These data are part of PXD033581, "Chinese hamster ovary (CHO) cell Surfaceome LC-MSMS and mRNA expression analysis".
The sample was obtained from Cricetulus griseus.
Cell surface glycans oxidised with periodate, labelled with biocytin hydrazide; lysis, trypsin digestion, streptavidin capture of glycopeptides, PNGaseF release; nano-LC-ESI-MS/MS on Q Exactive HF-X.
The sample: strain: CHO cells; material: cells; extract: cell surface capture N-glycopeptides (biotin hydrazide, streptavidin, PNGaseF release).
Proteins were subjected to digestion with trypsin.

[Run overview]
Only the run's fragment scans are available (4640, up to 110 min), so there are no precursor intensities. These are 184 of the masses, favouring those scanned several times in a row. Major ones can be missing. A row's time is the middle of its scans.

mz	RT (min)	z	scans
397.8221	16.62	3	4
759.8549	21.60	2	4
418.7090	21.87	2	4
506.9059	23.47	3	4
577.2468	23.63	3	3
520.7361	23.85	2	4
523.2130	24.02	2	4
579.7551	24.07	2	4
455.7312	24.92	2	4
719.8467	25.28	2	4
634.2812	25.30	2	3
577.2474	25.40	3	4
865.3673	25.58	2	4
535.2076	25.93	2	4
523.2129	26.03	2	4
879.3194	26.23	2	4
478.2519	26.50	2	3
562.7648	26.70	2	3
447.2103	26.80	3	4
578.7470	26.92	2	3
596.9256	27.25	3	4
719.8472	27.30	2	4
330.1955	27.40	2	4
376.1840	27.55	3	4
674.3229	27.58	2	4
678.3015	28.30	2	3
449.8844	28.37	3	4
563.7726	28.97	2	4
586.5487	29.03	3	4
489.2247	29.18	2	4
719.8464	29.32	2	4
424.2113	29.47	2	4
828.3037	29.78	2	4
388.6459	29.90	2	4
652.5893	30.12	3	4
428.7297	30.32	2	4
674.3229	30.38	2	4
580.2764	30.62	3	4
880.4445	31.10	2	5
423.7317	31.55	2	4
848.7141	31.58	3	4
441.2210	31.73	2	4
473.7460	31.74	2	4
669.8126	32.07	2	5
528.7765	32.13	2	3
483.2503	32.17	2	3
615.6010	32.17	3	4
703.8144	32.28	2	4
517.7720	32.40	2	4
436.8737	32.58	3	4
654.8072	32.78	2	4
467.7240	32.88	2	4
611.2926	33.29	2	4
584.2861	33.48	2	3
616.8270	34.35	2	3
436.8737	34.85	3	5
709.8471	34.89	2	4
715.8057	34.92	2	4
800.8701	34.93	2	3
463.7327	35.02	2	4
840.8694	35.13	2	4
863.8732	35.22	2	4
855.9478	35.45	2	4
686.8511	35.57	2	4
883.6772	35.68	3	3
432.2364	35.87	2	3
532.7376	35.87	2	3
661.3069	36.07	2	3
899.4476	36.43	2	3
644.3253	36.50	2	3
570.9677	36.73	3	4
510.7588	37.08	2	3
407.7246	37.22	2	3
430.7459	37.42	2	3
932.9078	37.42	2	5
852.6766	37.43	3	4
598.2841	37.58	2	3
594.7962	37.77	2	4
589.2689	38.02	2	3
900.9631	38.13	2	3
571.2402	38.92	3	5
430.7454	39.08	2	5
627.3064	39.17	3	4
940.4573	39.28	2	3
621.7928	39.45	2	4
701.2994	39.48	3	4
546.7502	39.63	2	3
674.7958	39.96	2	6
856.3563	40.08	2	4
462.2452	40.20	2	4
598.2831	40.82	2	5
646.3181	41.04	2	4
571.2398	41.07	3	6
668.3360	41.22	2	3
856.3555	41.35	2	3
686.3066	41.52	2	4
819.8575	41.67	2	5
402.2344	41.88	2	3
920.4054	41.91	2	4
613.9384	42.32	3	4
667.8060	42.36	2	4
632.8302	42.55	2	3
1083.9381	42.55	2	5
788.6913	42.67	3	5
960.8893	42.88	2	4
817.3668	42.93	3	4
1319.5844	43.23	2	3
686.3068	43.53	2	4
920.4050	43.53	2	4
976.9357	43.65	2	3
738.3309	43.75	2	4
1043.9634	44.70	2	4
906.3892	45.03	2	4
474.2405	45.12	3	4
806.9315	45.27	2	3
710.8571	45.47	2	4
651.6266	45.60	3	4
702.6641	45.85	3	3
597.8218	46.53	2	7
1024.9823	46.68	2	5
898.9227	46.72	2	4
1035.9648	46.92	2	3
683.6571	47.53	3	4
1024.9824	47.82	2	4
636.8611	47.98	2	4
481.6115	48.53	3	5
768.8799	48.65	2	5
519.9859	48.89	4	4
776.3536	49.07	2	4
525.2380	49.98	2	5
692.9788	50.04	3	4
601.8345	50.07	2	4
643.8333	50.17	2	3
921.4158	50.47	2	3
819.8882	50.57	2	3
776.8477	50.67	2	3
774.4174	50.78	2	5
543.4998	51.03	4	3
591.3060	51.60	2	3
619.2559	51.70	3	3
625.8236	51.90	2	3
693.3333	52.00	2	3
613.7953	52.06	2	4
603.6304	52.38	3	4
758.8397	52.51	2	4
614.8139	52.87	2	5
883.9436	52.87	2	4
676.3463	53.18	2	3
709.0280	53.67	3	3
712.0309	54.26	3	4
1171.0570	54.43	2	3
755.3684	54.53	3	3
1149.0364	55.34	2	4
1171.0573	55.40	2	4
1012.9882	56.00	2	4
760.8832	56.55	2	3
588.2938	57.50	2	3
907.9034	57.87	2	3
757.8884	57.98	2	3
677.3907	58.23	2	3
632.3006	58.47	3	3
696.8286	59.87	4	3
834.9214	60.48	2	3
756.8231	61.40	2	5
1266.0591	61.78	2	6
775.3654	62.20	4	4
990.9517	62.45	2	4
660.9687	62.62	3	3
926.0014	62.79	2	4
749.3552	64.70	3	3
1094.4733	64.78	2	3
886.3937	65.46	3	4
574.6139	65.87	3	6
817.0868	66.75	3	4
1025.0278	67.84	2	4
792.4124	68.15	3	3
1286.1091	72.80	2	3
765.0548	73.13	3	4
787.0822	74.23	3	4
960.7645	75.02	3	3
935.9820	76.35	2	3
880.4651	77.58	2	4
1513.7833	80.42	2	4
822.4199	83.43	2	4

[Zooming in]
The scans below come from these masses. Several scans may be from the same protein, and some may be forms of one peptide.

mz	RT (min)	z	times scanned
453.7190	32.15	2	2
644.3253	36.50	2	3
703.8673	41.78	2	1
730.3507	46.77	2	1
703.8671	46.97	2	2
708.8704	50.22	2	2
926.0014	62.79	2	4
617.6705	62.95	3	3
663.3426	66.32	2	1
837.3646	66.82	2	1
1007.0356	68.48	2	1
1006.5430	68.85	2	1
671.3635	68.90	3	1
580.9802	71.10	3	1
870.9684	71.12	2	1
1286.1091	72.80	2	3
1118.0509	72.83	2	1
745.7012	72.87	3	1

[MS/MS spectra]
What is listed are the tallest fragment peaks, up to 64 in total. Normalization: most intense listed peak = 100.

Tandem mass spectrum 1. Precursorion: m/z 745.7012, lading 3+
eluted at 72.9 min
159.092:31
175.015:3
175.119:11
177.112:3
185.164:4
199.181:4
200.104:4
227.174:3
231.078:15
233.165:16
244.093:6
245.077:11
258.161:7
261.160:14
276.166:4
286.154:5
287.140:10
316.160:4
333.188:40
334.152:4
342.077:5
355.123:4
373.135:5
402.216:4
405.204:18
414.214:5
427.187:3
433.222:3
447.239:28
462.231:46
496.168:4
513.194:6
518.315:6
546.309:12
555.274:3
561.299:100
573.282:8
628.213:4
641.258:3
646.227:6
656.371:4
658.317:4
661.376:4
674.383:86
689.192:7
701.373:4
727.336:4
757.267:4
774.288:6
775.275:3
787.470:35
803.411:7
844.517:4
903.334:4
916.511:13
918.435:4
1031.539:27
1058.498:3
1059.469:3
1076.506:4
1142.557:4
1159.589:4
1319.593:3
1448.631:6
Possible peptides:
#1 LFWVQEN(+0.98)GTQDELIVEGTR - secure, 99%
Peak assignments: y1 at 175.119, y2 at 276.166, y3 at 333.188, y4 at 462.231, y5 at 561.299, y6 at 674.383, y7 at 787.470, y8 at 916.511, y9 at 1031.539, y10 at 1159.589, b2 at 261.160, b3 at 447.239, b4 at 546.309, b6 at 803.411, b7 at 918.435, b9 at 1076.506, b11 at 1319.593, b12 at 1448.631, y3-NH3 at 316.160, y6-H2O at 656.371, b9-H2O at 1058.498, b9-NH3 at 1059.469, a2 at 233.165, a4 at 518.315, int(LI-CO) at 199.181, int(LI) at 227.174, int(QD) at 244.093, int(EN(+0.98)) at 245.077, int(WV-CO) at 258.161, int(WV) at 286.154, int(QEN(+0.98)-H2O) at 355.123, int(QEN(+0.98)) at 373.135, int(WVQ) at 414.214, int(FWV) at 433.222, immonium W at 159.092

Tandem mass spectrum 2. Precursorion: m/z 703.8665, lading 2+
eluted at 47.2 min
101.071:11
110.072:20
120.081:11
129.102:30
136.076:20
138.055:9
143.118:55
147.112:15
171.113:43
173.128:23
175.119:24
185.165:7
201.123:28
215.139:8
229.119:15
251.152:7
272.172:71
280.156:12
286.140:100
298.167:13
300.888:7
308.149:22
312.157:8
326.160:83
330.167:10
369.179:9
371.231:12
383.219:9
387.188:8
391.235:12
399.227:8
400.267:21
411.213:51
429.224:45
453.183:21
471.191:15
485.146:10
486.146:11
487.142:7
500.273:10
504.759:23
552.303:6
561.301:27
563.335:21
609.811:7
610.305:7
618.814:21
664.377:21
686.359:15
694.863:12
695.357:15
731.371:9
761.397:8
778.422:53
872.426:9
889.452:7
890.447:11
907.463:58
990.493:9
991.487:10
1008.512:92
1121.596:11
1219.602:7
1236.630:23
Possible peptides:
#1 GLN(+0.98)LTENTYKPR - secure, 99%
Peak assignments: y1 at 175.119, y2 at 272.172, y3 at 400.267, y4 at 563.335, y5 at 664.377, y6 at 778.422, y7 at 907.463, y8 at 1008.512, y8++ at 504.759, y9 at 1121.596, y9++ at 561.301, y10 at 1236.630, y10++ at 618.814, b2 at 171.113, b3 at 286.140, b4 at 399.227, b5 at 500.273, y6-NH3 at 761.397, y7-H2O at 889.452, y8-H2O at 990.493, y8-NH3 at 991.487, y10-NH3 at 1219.602, y10-H2O++ at 609.811, y10-NH3++ at 610.305, a2 at 143.118, a4 at 371.231, precursor-H2O++ at 694.863, precursor-NH3++ at 695.357, int(LN(+0.98)-CO) at 201.123, int(LT) at 215.139, int(LN(+0.98)) at 229.119, int(N(+0.98)LT-H2O) at 312.157, int(N(+0.98)LT) at 330.167, immonium Y at 136.076

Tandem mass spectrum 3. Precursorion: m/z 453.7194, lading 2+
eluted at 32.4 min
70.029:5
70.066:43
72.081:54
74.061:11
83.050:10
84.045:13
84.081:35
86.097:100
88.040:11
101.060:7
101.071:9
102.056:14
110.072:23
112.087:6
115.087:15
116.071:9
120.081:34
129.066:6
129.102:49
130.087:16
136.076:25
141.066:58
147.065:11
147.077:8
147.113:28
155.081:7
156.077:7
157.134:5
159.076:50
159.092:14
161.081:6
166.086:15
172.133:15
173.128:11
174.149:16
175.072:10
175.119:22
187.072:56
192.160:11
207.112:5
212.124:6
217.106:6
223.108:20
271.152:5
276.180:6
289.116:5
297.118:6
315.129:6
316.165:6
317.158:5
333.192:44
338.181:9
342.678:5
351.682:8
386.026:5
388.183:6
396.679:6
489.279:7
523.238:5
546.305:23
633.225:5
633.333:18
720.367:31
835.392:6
Possible peptides:
#1 AN(+0.98)SSGGVWK - secure, 99%
Peak assignments: y1 at 147.113, y2 at 333.192, y4 at 489.279, y5 at 546.305, y6 at 633.333, y7 at 720.367, y8 at 835.392, b2 at 187.072, y1-H2O at 129.102, y1-NH3 at 130.087, y2-NH3 at 316.165, y7-H2O++ at 351.682, a2 at 159.076, int(SSGG) at 289.116, immonium V at 72.081, immonium K-NH3 at 84.081, immonium W at 159.092

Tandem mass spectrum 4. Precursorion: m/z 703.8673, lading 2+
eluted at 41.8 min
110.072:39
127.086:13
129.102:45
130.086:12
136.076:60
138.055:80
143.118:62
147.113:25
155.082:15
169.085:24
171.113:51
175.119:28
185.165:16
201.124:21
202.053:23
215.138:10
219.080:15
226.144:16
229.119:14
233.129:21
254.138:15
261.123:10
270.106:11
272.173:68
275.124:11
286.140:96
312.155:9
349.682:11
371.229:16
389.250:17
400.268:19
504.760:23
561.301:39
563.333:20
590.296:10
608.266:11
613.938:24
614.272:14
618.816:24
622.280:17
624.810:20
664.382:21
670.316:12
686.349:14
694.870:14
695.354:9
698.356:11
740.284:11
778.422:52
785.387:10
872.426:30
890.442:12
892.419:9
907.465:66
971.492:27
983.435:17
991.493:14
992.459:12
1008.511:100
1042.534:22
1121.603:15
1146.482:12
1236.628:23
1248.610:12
The same precursor as scan 2, but 5 min earlier. The peaks in common include scan 2's y6, y7, y8, y8++, y9, y9++, y10 and y10++.
Possible peptides:
#1 GLN(+0.98)LTENTYKPR - secure, 99%
Peak assignments: y1 at 175.119, y2 at 272.173, y3 at 400.268, y4 at 563.333, y5 at 664.382, y6 at 778.422, y7 at 907.465, y8 at 1008.511, y8++ at 504.760, y9 at 1121.603, y9++ at 561.301, y10 at 1236.628, y10++ at 618.816, b2 at 171.113, b3 at 286.140, y7-NH3 at 890.442, y8-NH3 at 991.493, a2 at 143.118, precursor-H2O++ at 694.870, precursor-NH3++ at 695.354, int(LN(+0.98)-CO) at 201.124, int(LT) at 215.138, int(LN(+0.98)) at 229.119, immonium Y at 136.076

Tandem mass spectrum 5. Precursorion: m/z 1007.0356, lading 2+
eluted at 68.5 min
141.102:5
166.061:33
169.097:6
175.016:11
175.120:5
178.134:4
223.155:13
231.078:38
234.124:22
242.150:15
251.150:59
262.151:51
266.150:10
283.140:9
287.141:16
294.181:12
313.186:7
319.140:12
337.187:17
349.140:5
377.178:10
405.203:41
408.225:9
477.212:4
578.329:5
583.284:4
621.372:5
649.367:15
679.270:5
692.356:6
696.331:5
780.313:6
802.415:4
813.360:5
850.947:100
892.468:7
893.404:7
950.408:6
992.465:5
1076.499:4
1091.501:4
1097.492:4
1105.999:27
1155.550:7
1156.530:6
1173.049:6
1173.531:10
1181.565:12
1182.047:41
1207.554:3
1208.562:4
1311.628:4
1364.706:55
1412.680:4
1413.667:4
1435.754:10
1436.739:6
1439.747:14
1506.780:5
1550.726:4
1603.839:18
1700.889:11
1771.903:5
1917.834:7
Possible peptides:
#1 LQAPPAAPFN(+0.98)ITVTTIN(+0.98)SR - probable, 90%
Peak assignments: y1 at 175.120, y2 at 262.151, y3 at 377.178, y6 at 692.356, y8 at 892.468, y12 at 1364.706, y13 at 1435.754, y14 at 1506.780, y15 at 1603.839, y15++ at 802.415, y16 at 1700.889, y16++ at 850.947, y17 at 1771.903, b2 at 242.150, b3 at 313.186, b6 at 578.329, b7 at 649.367, a7 at 621.372, int(APP) at 266.150, int(APPA) at 337.187

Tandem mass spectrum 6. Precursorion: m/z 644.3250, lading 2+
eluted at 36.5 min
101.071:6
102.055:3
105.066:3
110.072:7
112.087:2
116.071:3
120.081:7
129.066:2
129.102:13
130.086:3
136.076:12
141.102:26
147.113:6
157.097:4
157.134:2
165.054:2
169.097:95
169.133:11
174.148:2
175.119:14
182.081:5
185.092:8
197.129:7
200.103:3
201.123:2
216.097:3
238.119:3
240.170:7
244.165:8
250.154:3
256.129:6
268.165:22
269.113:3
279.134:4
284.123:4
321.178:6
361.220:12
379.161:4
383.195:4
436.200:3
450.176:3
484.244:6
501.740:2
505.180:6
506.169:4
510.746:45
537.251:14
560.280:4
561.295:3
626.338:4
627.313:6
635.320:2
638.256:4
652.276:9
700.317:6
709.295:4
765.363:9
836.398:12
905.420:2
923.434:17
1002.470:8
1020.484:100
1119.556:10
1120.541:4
Possible peptides:
#1 APVPSALDTN(+0.98)SSK - secure, 99%
Peak assignments: y1 at 147.113, y3 at 321.178, y4 at 436.200, y5 at 537.251, y6 at 652.276, y7 at 765.363, y8 at 836.398, y9 at 923.434, y10 at 1020.484, y10++ at 510.746, y11 at 1119.556, y11++ at 560.280, b2 at 169.097, b3 at 268.165, y1-H2O at 129.102, y1-NH3 at 130.086, y9-H2O at 905.420, y10-H2O at 1002.470, y10-H2O++ at 501.740, b3-H2O at 250.154, a2 at 141.102, a3 at 240.170, precursor-H2O++ at 635.320, int(PS-CO) at 157.097, int(PV-CO) at 169.133, int(PS) at 185.092, int(PV) at 197.129, int(PSA-H2O) at 238.119, int(PSA) at 256.129

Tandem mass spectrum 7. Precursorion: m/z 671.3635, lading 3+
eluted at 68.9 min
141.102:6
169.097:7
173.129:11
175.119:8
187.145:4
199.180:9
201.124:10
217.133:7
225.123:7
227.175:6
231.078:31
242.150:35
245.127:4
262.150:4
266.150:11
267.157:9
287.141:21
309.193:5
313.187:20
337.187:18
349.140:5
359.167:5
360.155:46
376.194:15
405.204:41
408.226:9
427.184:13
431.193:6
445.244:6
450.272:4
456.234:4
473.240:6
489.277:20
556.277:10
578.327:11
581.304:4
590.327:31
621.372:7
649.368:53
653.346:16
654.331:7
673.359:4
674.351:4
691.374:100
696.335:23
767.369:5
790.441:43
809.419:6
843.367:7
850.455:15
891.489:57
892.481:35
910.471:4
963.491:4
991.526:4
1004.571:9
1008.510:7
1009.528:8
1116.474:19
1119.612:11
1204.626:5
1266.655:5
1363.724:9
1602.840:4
Relative to scan 5, this peptide measures about 0.99 Da lighter. The peaks in common include that scan's b2, b3, b6, b7, y1 and y2. Shifted by that mass: scan 5's y3 to 376.194, y6 to 691.374, y8 to 891.489, y12 to 1363.724, y15 to 1602.840.
Possible peptides:
#1 LQAPPAAPFN(+0.98)ITVTTINSR - secure, 99%
Peak assignments: y1 at 175.119, y2 at 262.150, y3 at 376.194, y4 at 489.277, y5 at 590.327, y6 at 691.374, y7 at 790.441, y8 at 891.489, y9 at 1004.571, y10 at 1119.612, y12 at 1363.724, y15 at 1602.840, y16++ at 850.455, b2 at 242.150, b3 at 313.187, b6 at 578.327, b7 at 649.368, b10 at 1008.510, y2-NH3 at 245.127, y3-NH3 at 359.167, y6-H2O at 673.359, y6-NH3 at 674.351, y6-H2O++ at 337.187, b2-NH3 at 225.123, b12-H2O at 1204.626, a7 at 621.372, int(AP-CO) at 141.102, int(AP) at 169.097, int(TV-CO) at 173.129, int(TV) at 201.124, int(APP) at 266.150, int(PFN(+0.98)) at 360.155, int(APFN(+0.98)) at 431.193, int(PFN(+0.98)I) at 473.240, int(PPAAPF) at 581.304

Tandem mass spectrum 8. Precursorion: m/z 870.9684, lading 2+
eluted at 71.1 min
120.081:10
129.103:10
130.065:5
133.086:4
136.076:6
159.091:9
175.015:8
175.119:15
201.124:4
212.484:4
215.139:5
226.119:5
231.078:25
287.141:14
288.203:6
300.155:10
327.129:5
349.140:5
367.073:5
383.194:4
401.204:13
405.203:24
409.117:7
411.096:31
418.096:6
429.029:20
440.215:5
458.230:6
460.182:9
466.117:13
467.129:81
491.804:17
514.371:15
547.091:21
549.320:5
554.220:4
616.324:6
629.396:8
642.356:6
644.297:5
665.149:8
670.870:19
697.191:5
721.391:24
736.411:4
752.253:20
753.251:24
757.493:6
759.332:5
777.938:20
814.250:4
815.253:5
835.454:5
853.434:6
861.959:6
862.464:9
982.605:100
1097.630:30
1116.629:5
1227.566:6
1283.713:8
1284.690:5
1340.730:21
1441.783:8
Possible peptides:
#1 AN(+0.98)LTGWDPQKDLILR - secure, 99%
Peak assignments: y1 at 175.119, y2 at 288.203, y4 at 514.371, y5 at 629.396, y6 at 757.493, y8 at 982.605, y8++ at 491.804, y9 at 1097.630, y9++ at 549.320, y10 at 1283.713, y10++ at 642.356, y11 at 1340.730, y11++ at 670.870, y12 at 1441.783, y12++ at 721.391, y13++ at 777.938, y14++ at 835.454, b3 at 300.155, b4 at 401.204, b5 at 458.230, b6 at 644.297, b7 at 759.332, b11 at 1227.566, b4-H2O at 383.194, b5-H2O at 440.215, precursor-H2O++ at 861.959, precursor-NH3++ at 862.464, int(LT) at 215.139, int(PQ) at 226.119, int(TGWD) at 460.182, immonium W at 159.091

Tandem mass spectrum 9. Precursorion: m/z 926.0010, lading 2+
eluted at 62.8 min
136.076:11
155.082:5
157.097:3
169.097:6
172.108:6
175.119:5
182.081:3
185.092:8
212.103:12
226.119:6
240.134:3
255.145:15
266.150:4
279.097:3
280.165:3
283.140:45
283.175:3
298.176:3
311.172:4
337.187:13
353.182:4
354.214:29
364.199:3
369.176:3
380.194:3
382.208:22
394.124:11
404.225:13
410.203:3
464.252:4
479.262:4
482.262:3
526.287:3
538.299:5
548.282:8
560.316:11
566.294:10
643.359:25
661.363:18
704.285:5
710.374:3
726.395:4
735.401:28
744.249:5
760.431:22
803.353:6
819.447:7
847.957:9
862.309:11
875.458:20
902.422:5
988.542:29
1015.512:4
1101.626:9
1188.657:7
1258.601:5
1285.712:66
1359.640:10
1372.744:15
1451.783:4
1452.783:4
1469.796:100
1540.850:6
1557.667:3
Possible peptides:
#1 VGGPAPSPSILN(+0.98)VTGVTQR - secure, 99%
Peak assignments: y1 at 175.119, y3 at 404.225, y5 at 560.316, y6 at 661.363, y7 at 760.431, y8 at 875.458, y9 at 988.542, y10 at 1101.626, y11 at 1188.657, y12 at 1285.712, y12++ at 643.359, y13 at 1372.744, y14 at 1469.796, y14++ at 735.401, y16++ at 819.447, y17++ at 847.957, b2 at 157.097, b4 at 311.172, b5 at 382.208, b6 at 479.262, b7 at 566.294, y14-H2O at 1451.783, y14-H2O++ at 726.395, b5-H2O at 364.199, b7-H2O at 548.282, a4 at 283.175, a5 at 354.214, a7 at 538.299, int(GP) at 155.082, int(PA) at 169.097, int(PS) at 185.092, int(GGP) at 212.103, int(GPA) at 226.119, int(PAP) at 266.150, int(PSI-H2O) at 280.165, int(GGPA) at 283.140, int(PSI) at 298.176, int(PAPS) at 353.182, int(PSPS) at 369.176, int(PSPSI) at 482.262, int(PSILN(+0.98)) at 526.287, y14-H2O isotope at 1452.783

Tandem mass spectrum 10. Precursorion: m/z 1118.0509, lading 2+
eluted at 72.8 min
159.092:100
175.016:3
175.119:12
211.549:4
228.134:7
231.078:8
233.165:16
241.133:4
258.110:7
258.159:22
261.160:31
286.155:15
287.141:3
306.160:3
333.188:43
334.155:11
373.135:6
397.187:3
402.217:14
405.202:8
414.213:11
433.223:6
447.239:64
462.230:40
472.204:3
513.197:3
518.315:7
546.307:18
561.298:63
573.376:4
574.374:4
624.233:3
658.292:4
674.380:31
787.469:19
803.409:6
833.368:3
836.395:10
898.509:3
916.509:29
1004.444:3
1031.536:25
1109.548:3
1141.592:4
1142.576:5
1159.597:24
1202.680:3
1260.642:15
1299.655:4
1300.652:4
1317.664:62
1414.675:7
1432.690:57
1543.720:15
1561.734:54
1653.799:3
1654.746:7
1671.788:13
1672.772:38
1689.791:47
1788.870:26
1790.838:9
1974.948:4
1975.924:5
Same neutral mass as scan 1, in a different charge state and at about the same time. The peaks in common include scan 1's y3, y4, y5, y6, y7, y8, y9 and y10.
Possible peptides:
#1 LFWVQEN(+0.98)GTQDELIVEGTR - secure, 99%
Peak assignments: y1 at 175.119, y3 at 333.188, y4 at 462.230, y5 at 561.298, y6 at 674.380, y7 at 787.469, y8 at 916.509, y9 at 1031.536, y10 at 1159.597, y11 at 1260.642, y12 at 1317.664, y13 at 1432.690, y15 at 1689.791, y16 at 1788.870, y17 at 1974.948, b2 at 261.160, b3 at 447.239, b4 at 546.307, b6 at 803.409, y10-H2O at 1141.592, y10-NH3 at 1142.576, y12-H2O at 1299.655, y13-H2O at 1414.675, y15-H2O at 1671.788, y15-NH3 at 1672.772, y15-H2O++ at 836.395, a2 at 233.165, a4 at 518.315, int(VQ) at 228.134, int(QE) at 258.110, int(WV-CO) at 258.159, int(WV) at 286.155, int(FW-CO) at 306.160, int(FW) at 334.155, int(QEN(+0.98)) at 373.135, int(WVQ) at 414.213, int(FWV) at 433.223, int(VQEN(+0.98)) at 472.204, immonium W at 159.092, y12-H2O isotope at 1300.652

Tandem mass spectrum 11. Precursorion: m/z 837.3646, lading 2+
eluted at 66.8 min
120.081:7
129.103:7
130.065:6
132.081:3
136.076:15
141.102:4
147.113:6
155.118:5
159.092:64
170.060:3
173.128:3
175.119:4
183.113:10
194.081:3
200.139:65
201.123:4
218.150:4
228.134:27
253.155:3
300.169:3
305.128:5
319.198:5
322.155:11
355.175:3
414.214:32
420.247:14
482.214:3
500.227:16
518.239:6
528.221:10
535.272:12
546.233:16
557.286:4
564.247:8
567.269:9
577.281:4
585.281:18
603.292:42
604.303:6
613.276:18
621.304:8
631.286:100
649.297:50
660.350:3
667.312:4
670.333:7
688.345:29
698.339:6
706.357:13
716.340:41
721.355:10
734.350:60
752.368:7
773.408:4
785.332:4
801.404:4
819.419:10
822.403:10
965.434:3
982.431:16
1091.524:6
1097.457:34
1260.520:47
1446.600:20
Possible peptides:
#1 NLWYDC[+58.0055]TWNTTAK - probable, 90%
Peak assignments: y1 at 147.113, y2 at 218.150, y3 at 319.198, y4 at 420.247, y8 at 982.431, y9 at 1097.457, y10 at 1260.520, y11 at 1446.600, b2 at 228.134, b3 at 414.214, b4 at 577.281, y1-H2O at 129.103, y2-NH3 at 201.123, a2 at 200.139, immonium Y at 136.076, immonium W at 159.092

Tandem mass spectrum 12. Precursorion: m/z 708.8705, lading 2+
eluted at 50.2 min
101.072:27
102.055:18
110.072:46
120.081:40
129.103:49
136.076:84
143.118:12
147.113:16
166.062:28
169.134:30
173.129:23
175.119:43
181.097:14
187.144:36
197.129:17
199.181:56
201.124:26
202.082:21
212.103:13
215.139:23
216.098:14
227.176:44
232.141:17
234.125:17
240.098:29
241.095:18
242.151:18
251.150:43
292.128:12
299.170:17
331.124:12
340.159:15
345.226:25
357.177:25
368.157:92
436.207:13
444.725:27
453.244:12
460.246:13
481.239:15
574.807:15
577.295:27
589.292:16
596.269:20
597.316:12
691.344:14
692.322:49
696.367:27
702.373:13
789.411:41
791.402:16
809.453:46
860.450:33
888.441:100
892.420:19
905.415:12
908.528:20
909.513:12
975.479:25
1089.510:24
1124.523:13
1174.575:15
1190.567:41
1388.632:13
Possible peptides:
#1 LLTNN(+0.98)ASLEDGLR - probable, 90%
#2 LLTN(+0.98)NASLEDGLR - outside chance, 5%
Too few site-determining ions to place the modification firmly.
Peak assignments, taking the likeliest candidate: y1 at 175.119, y3 at 345.226, y4 at 460.246, y5 at 589.292, y6 at 702.373, y7 at 789.411, y8 at 860.450, y9 at 975.479, y10 at 1089.510, y11 at 1190.567, b2 at 227.176, a2 at 199.181, int(TNN(+0.98)) at 331.124, immonium E at 102.055

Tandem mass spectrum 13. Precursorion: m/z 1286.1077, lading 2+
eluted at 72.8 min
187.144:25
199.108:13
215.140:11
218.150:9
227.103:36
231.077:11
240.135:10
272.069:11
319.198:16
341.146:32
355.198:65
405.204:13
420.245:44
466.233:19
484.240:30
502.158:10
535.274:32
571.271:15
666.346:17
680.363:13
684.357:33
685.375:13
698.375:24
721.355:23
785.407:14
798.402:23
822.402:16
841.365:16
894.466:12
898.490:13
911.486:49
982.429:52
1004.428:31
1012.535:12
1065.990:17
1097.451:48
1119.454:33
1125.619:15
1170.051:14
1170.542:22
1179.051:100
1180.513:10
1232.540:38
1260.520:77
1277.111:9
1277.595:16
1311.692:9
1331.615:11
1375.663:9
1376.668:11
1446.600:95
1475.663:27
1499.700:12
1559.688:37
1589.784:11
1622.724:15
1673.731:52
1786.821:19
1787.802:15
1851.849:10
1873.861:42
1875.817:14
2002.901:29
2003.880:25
Against scan 11, this peptide measures about 897.49 Da heavier. Shared peaks include that scan's y2, y3, y4, y8, y9, y10 and y11. Moved by the same mass: scan 11's b2 to 1125.619 (b10 here), b3 to 1311.692 (b11 here).
Possible peptides:
#1 TLPEKESLNLWYDC[+58.0055]TWNTTAK - probable, 90%
Peak assignments: y2 at 218.150, y3 at 319.198, y4 at 420.245, y8 at 982.429, y9 at 1097.451, y10 at 1260.520, y11 at 1446.600, y12 at 1559.688, y13 at 1673.731, y14 at 1786.821, y15 at 1873.861, y16 at 2002.901, y17++ at 1065.990, y19++ at 1179.051, b2 at 215.140, b6 at 698.375, b7 at 785.407, b8 at 898.490, b9 at 1012.535, b10 at 1125.619, b11 at 1311.692, b13 at 1589.784, b15 at 1851.849, y19-H2O++ at 1170.051, y19-NH3++ at 1170.542, b6-H2O at 680.363, a2 at 187.144, precursor-H2O++ at 1277.111, precursor-NH3++ at 1277.595, int(PE-CO) at 199.108, int(PE) at 227.103, int(PEK) at 355.198, int(PEKE) at 484.240, int(PEKES) at 571.271, int(PEKESL) at 684.357

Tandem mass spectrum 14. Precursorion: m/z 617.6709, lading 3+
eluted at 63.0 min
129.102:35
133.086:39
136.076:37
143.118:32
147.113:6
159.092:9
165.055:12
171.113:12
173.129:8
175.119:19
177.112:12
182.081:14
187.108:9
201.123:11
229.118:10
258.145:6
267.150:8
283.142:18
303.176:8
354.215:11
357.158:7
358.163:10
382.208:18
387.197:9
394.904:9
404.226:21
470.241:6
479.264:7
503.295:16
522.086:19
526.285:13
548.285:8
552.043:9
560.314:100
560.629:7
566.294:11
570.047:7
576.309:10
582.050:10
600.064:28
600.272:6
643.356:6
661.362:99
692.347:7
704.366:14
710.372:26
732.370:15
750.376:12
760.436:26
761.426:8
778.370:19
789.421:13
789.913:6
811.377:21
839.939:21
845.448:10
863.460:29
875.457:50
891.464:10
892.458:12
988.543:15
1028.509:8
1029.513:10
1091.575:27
Same neutral mass as scan 9, in a different charge state and at about the same time. Shared peaks include scan 9's y1, y3, y5, y6, y7, y8, y9 and y12++.
Possible peptides:
#1 VGGPAPSPSILN(+0.98)VTGVTQR - secure, 99%
Peak assignments: y1 at 175.119, y2 at 303.176, y3 at 404.226, y4 at 503.295, y5 at 560.314, y6 at 661.362, y7 at 760.436, y8 at 875.457, y9 at 988.543, y12++ at 643.356, b5 at 382.208, b6 at 479.264, b7 at 566.294, b9 at 750.376, b10 at 863.460, b12 at 1091.575, y3-NH3 at 387.197, b7-H2O at 548.285, b9-H2O at 732.370, b10-H2O at 845.448, a2 at 129.102, a5 at 354.215, int(SI-CO) at 173.129, int(SI) at 201.123, int(LN(+0.98)) at 229.118, int(VTG) at 258.145, int(GGPA) at 283.142, int(PSILN(+0.98)) at 526.285

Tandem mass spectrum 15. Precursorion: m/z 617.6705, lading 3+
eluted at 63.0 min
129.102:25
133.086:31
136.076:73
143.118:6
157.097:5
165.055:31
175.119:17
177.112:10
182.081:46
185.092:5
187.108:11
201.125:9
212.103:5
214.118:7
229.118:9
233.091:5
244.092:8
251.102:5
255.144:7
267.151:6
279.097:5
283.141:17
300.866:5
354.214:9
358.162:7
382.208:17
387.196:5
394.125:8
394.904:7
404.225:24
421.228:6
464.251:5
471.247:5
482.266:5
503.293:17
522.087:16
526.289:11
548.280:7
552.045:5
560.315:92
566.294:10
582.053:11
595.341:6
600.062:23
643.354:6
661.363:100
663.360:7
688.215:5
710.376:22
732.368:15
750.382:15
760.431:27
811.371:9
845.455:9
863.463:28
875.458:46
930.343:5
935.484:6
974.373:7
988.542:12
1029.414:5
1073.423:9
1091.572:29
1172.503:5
The same precursor as scan 14 and at about the same time. The peaks in common include scan 14's y3, y4, y5, y6, y7, y8, y9 and y12++.
Possible peptides:
#1 VGGPAPSPSILN(+0.98)VTGVTQR - secure, 99%
Peak assignments: y1 at 175.119, y3 at 404.225, y4 at 503.293, y5 at 560.315, y6 at 661.363, y7 at 760.431, y8 at 875.458, y9 at 988.542, y12++ at 643.354, b2 at 157.097, b3 at 214.118, b5 at 382.208, b7 at 566.294, b9 at 750.382, b10 at 863.463, b12 at 1091.572, y3-NH3 at 387.196, b7-H2O at 548.280, b9-H2O at 732.368, b10-H2O at 845.455, a2 at 129.102, a5 at 354.214, int(PS) at 185.092, int(SI) at 201.125, int(GGP) at 212.103, int(LN(+0.98)) at 229.118, int(GGPA) at 283.141, int(PSILN(+0.98)) at 526.289, int(PSPSIL) at 595.341

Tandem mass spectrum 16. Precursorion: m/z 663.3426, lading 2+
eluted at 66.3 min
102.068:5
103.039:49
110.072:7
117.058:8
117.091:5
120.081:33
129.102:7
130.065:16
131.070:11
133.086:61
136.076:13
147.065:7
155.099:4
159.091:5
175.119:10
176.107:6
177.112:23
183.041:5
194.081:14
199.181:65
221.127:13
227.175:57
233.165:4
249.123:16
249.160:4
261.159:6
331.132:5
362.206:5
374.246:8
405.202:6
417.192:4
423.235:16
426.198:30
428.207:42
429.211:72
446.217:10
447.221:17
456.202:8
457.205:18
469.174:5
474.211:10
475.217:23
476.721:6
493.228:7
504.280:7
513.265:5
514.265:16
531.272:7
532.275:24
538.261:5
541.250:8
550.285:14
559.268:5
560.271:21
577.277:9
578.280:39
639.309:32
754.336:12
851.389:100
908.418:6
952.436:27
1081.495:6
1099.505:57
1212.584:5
Possible peptides:
#1 ILFTPDTN(+0.98)FTR - secure, 99%
Peak assignments: y1 at 175.119, y3 at 423.235, y4 at 538.261, y5 at 639.309, y6 at 754.336, y7 at 851.389, y7++ at 426.198, y8 at 952.436, y8++ at 476.721, y9 at 1099.505, y10 at 1212.584, b2 at 227.175, b3 at 374.246, y7-H2O++ at 417.192, y9-H2O at 1081.495, y9-H2O++ at 541.250, a2 at 199.181, int(FT-CO) at 221.127, int(LF-CO) at 233.165, int(FT) at 249.123, int(LF) at 261.159, int(LFT) at 362.206, immonium F at 120.081

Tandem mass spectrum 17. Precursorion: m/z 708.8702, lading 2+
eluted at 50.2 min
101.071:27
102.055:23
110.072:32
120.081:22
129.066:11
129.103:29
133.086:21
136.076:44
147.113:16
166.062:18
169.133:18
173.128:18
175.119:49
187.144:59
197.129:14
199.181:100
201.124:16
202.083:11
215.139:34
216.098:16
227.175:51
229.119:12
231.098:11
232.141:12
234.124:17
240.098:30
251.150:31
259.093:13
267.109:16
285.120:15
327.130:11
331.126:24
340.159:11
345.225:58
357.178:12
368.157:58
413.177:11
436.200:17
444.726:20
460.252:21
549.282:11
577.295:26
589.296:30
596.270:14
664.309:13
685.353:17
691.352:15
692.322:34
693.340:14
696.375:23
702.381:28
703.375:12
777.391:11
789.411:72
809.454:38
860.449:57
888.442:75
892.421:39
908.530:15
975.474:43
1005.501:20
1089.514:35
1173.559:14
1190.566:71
Same precursor as scan 12 and at about the same time. Shared peaks include scan 12's y4, y5, y6, y7, y8, y9, y10 and y11.
Possible peptides:
#1 LLTNN(+0.98)ASLEDGLR - secure, 98%
Peak assignments: y1 at 175.119, y3 at 345.225, y4 at 460.252, y5 at 589.296, y6 at 702.381, y7 at 789.411, y8 at 860.449, y9 at 975.474, y10 at 1089.514, y11 at 1190.566, b2 at 227.175, y6-NH3 at 685.353, a2 at 199.181, int(TNN(+0.98)) at 331.126, immonium E at 102.055

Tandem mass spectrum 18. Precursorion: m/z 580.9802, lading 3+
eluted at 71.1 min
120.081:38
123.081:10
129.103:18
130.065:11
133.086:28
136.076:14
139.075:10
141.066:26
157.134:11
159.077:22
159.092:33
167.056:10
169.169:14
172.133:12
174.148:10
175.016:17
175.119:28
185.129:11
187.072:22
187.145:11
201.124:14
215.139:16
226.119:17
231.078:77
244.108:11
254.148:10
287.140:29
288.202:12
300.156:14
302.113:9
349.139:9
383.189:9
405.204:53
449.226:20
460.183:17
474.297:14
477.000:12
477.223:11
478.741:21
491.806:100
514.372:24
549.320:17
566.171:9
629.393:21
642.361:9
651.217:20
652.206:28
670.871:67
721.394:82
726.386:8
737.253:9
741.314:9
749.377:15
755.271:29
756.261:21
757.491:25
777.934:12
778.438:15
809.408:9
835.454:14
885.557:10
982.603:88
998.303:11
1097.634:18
The same neutral mass as scan 8, at another charge and at about the same time. The peaks in common include scan 8's y8++, y9, y9++, y10++, y11++, y12++, y13++ and y14++.
Possible peptides:
#1 AN(+0.98)LTGWDPQKDLILR - secure, 99%
Peak assignments: y1 at 175.119, y2 at 288.202, y4 at 514.372, y5 at 629.393, y6 at 757.491, y7 at 885.557, y8 at 982.603, y8++ at 491.806, y9 at 1097.634, y9++ at 549.320, y10++ at 642.361, y11++ at 670.871, y12++ at 721.394, y13++ at 777.934, y14++ at 835.454, b2 at 187.072, b3 at 300.156, b4-H2O at 383.189, b7-H2O at 741.314, a2 at 159.077, int(LT-CO) at 187.145, int(LT) at 215.139, int(PQ) at 226.119, int(GW) at 244.108, int(WD) at 302.113, int(TGWD) at 460.183, immonium W at 159.092, y13++ isotope at 778.438

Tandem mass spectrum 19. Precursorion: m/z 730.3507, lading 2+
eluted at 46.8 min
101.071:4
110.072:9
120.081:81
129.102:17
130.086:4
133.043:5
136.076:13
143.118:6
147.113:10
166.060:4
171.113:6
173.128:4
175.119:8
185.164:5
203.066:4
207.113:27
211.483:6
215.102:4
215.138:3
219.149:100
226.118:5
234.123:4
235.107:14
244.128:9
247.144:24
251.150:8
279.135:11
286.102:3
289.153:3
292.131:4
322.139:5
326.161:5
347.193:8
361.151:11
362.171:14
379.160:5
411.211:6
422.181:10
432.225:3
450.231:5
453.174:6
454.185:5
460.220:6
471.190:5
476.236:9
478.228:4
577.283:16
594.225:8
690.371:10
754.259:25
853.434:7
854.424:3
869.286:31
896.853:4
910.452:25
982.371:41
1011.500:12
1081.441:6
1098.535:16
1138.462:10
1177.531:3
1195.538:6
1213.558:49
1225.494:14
Possible peptides:
#1 FVN(+0.98)STGYLTEAEK - secure, 99%
Peak assignments: y1 at 147.113, y3 at 347.193, y4 at 476.236, y5 at 577.283, y6 at 690.371, y7 at 853.434, y8 at 910.452, y9 at 1011.500, y10 at 1098.535, y11 at 1213.558, b2 at 247.144, b3 at 362.171, y1-H2O at 129.102, y1-NH3 at 130.086, y11-H2O at 1195.538, a2 at 219.149, int(N(+0.98)S) at 203.066, int(VN(+0.98)) at 215.102, int(LT) at 215.138, int(TGY) at 322.139, immonium F at 120.081, immonium Y at 136.076

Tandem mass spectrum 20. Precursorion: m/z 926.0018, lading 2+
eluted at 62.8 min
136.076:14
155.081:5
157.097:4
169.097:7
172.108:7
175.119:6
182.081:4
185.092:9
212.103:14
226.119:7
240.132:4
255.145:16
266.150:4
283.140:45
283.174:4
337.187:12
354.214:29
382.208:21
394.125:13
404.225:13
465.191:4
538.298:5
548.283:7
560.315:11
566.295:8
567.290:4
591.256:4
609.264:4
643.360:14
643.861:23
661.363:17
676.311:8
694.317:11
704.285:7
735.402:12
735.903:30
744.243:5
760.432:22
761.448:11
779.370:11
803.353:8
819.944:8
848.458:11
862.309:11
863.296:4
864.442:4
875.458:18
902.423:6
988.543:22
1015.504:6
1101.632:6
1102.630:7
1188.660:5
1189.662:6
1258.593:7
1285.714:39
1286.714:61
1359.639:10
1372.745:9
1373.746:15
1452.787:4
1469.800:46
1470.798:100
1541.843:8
Same neutral mass as scan 15, in a different charge state and at about the same time. Shared peaks include that scan's y1, y3, y5, y6, y7, y8, y9 and y12++.
Possible peptides:
#1 VGGPAPSPSILN(+0.98)VTGVTQR - secure, 99%
Peak assignments: y1 at 175.119, y3 at 404.225, y5 at 560.315, y6 at 661.363, y7 at 760.432, y8 at 875.458, y9 at 988.543, y10 at 1101.632, y11 at 1188.660, y12 at 1285.714, y12++ at 643.360, y13 at 1372.745, y14 at 1469.800, y14++ at 735.402, b2 at 157.097, b5 at 382.208, b7 at 566.295, b7-H2O at 548.283, a5 at 354.214, a7 at 538.298, int(GGP) at 212.103, int(GPA) at 226.119, int(PAP) at 266.150, int(GGPA) at 283.140, y10 isotope at 1102.630, y11 isotope at 1189.662

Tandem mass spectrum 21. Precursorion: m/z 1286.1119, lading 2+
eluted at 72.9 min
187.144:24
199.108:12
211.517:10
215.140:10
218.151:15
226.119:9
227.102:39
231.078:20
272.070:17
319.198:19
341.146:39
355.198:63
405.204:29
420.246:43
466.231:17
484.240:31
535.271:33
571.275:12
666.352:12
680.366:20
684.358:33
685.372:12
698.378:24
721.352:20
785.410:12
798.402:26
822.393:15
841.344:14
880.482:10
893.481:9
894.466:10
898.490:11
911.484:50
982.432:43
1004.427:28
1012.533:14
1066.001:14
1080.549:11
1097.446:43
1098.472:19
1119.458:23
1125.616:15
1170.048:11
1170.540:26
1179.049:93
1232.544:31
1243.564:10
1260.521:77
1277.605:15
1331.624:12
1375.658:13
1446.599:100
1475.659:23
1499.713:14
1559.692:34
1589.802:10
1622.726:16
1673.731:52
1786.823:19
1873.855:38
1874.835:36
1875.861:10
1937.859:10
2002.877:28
The same precursor as scan 13 and at about the same time. The peaks in common include scan 13's y11, y12, y13, y14, y15, y16, y17++ and y19++.
Possible peptides:
#1 TLPEKESLNLWYDC[+58.0055]TWNTTAK - probable, 90%
Peak assignments: y2 at 218.151, y3 at 319.198, y4 at 420.246, y8 at 982.432, y9 at 1097.446, y10 at 1260.521, y11 at 1446.599, y12 at 1559.692, y13 at 1673.731, y14 at 1786.823, y15 at 1873.855, y16 at 2002.877, y17++ at 1066.001, y19++ at 1179.049, b2 at 215.140, b6 at 698.378, b7 at 785.410, b8 at 898.490, b9 at 1012.533, b10 at 1125.616, b13 at 1589.802, y19-H2O++ at 1170.048, y19-NH3++ at 1170.540, b6-H2O at 680.366, b8-H2O at 880.482, a2 at 187.144, precursor-NH3++ at 1277.605, int(PE-CO) at 199.108, int(PE) at 227.102, int(PEK) at 355.198, int(PEKE) at 484.240, int(PEKES) at 571.275, int(PEKESL) at 684.358

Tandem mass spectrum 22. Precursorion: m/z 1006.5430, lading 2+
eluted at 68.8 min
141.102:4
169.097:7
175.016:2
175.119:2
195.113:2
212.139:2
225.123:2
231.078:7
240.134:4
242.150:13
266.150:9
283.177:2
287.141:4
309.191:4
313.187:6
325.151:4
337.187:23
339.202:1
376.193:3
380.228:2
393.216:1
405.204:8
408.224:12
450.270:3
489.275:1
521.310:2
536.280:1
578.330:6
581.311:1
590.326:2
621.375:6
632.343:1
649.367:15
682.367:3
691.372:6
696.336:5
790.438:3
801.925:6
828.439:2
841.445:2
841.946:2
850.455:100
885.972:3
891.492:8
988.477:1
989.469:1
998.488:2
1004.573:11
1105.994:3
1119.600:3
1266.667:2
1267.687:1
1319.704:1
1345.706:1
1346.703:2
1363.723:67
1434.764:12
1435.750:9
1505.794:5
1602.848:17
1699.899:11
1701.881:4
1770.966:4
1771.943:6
Same neutral mass as scan 7, in a different charge state and at about the same time. The peaks in common include scan 7's y6, y7, y8, y9, y10, y12, y15 and y16++.
Possible peptides:
#1 LQAPPAAPFN(+0.98)ITVTTINSR - secure, 99%
Peak assignments: y1 at 175.119, y3 at 376.193, y4 at 489.275, y5 at 590.326, y6 at 691.372, y7 at 790.438, y8 at 891.492, y9 at 1004.573, y10 at 1119.600, y11 at 1266.667, y12 at 1363.723, y12++ at 682.367, y13 at 1434.764, y14 at 1505.794, y15 at 1602.848, y15++ at 801.925, y16 at 1699.899, y16++ at 850.455, y17++ at 885.972, b2 at 242.150, b3 at 313.187, b6 at 578.330, b7 at 649.367, y12-H2O at 1345.706, y12-NH3 at 1346.703, y16-H2O++ at 841.445, y16-NH3++ at 841.946, b2-NH3 at 225.123, b4-NH3 at 393.216, b7-NH3 at 632.343, a7 at 621.375, int(AP-CO) at 141.102, int(AP) at 169.097, int(PP) at 195.113, int(PAA) at 240.134, int(APP) at 266.150, int(APPA) at 337.187, int(PPAAPF) at 581.311

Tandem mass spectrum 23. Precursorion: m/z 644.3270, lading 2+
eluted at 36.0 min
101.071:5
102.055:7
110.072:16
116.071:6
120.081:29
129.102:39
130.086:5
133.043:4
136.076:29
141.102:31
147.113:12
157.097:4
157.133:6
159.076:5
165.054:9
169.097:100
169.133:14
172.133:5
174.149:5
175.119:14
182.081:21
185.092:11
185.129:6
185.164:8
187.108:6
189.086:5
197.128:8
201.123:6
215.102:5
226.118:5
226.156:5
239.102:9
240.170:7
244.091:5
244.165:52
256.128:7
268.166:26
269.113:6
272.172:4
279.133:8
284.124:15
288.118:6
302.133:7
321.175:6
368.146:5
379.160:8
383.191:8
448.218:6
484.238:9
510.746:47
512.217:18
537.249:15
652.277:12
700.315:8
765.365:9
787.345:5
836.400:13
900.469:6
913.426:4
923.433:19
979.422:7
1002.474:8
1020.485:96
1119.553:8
Same precursor as scan 6. Recurring here: that scan's y5, y6, y7, y8, y9, y10, y10++ and y11.
Possible peptides:
#1 APVPSALDTN(+0.98)SSK - probable, 95%
Peak assignments: y1 at 147.113, y3 at 321.175, y5 at 537.249, y6 at 652.277, y7 at 765.365, y8 at 836.400, y9 at 923.433, y10 at 1020.485, y10++ at 510.746, y11 at 1119.553, b2 at 169.097, b3 at 268.166, y1-H2O at 129.102, y1-NH3 at 130.086, y10-H2O at 1002.474, a2 at 141.102, a3 at 240.170, int(PS-CO) at 157.097, int(AL-CO) at 157.133, int(SA) at 159.076, int(PV-CO) at 169.133, int(PS) at 185.092, int(AL) at 185.129, int(PV) at 197.128, int(PSA) at 256.128, int(PSALD) at 484.238

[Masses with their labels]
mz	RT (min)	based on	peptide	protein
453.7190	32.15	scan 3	AN(+0.98)SSGGVWK	Met
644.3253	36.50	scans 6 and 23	APVPSALDTN(+0.98)SSK	Lgals3bp
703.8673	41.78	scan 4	GLN(+0.98)LTENTYKPR	Lgals3bp
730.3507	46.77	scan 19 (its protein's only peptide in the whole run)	FVN(+0.98)STGYLTEAEK	Sumf1 (rests on one peptide)
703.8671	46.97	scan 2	GLN(+0.98)LTENTYKPR	Lgals3bp
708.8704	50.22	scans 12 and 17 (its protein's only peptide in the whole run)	LLTNN(+0.98)ASLEDGLR	Adgrg6 (rests on one peptide)
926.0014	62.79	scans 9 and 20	VGGPAPSPSILN(+0.98)VTGVTQR	Tyrosine-protein kinase receptor TYRO3 (A0A8C2LIX1)
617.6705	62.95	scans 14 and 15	VGGPAPSPSILN(+0.98)VTGVTQR	Tyrosine-protein kinase receptor TYRO3 (A0A8C2LIX1)
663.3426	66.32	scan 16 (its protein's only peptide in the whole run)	ILFTPDTN(+0.98)FTR	Calponin (A0A061HZQ6) (rests on one peptide)
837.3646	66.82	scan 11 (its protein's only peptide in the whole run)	NLWYDC[+58.0055]TWNTTAK	Epithelial membrane protein 3 (G3IBB6) (rests on one peptide)
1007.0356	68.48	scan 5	LQAPPAAPFN(+0.98)ITVTTIN(+0.98)SR	Tyrosine-protein kinase receptor TYRO3 (A0A8C2LIX1)
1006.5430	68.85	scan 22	LQAPPAAPFN(+0.98)ITVTTINSR	Tyrosine-protein kinase receptor TYRO3 (A0A8C2LIX1)
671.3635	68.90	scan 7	LQAPPAAPFN(+0.98)ITVTTINSR	Tyrosine-protein kinase receptor TYRO3 (A0A8C2LIX1)
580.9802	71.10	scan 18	AN(+0.98)LTGWDPQKDLILR	Tyrosine-protein kinase receptor TYRO3 (A0A8C2LIX1)
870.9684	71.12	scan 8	AN(+0.98)LTGWDPQKDLILR	Tyrosine-protein kinase receptor TYRO3 (A0A8C2LIX1)
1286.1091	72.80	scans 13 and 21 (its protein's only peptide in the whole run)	TLPEKESLNLWYDC[+58.0055]TWNTTAK	Epithelial membrane protein 3 (G3IBB6) (rests on one peptide)
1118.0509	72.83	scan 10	LFWVQEN(+0.98)GTQDELIVEGTR	Tyrosine-protein kinase receptor TYRO3 (A0A8C2LIX1)
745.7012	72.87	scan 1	LFWVQEN(+0.98)GTQDELIVEGTR	Tyrosine-protein kinase receptor TYRO3 (A0A8C2LIX1)

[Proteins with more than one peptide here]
- Scans 1, 5, 7, 8, 9, 10, 14, 15, 18, 20 and 22: 4 peptides of Tyrosine-protein kinase receptor TYRO3 (A0A8C2LIX1). These scans cover residues 170-188, 211-229 and 350-383 of its 880 residues.
- Scans 2, 4, 6 and 23: 2 peptides of Galectin-3-binding protein (Lgals3bp, G3H3E4). These scans cover residues 396-407 and 531-543 of its 574 residues.
- Scans 11, 13 and 21: 2 peptides of Epithelial membrane protein 3 (I79_020936, G3IBB6). These scans cover residues 30-50 of its 168 residues.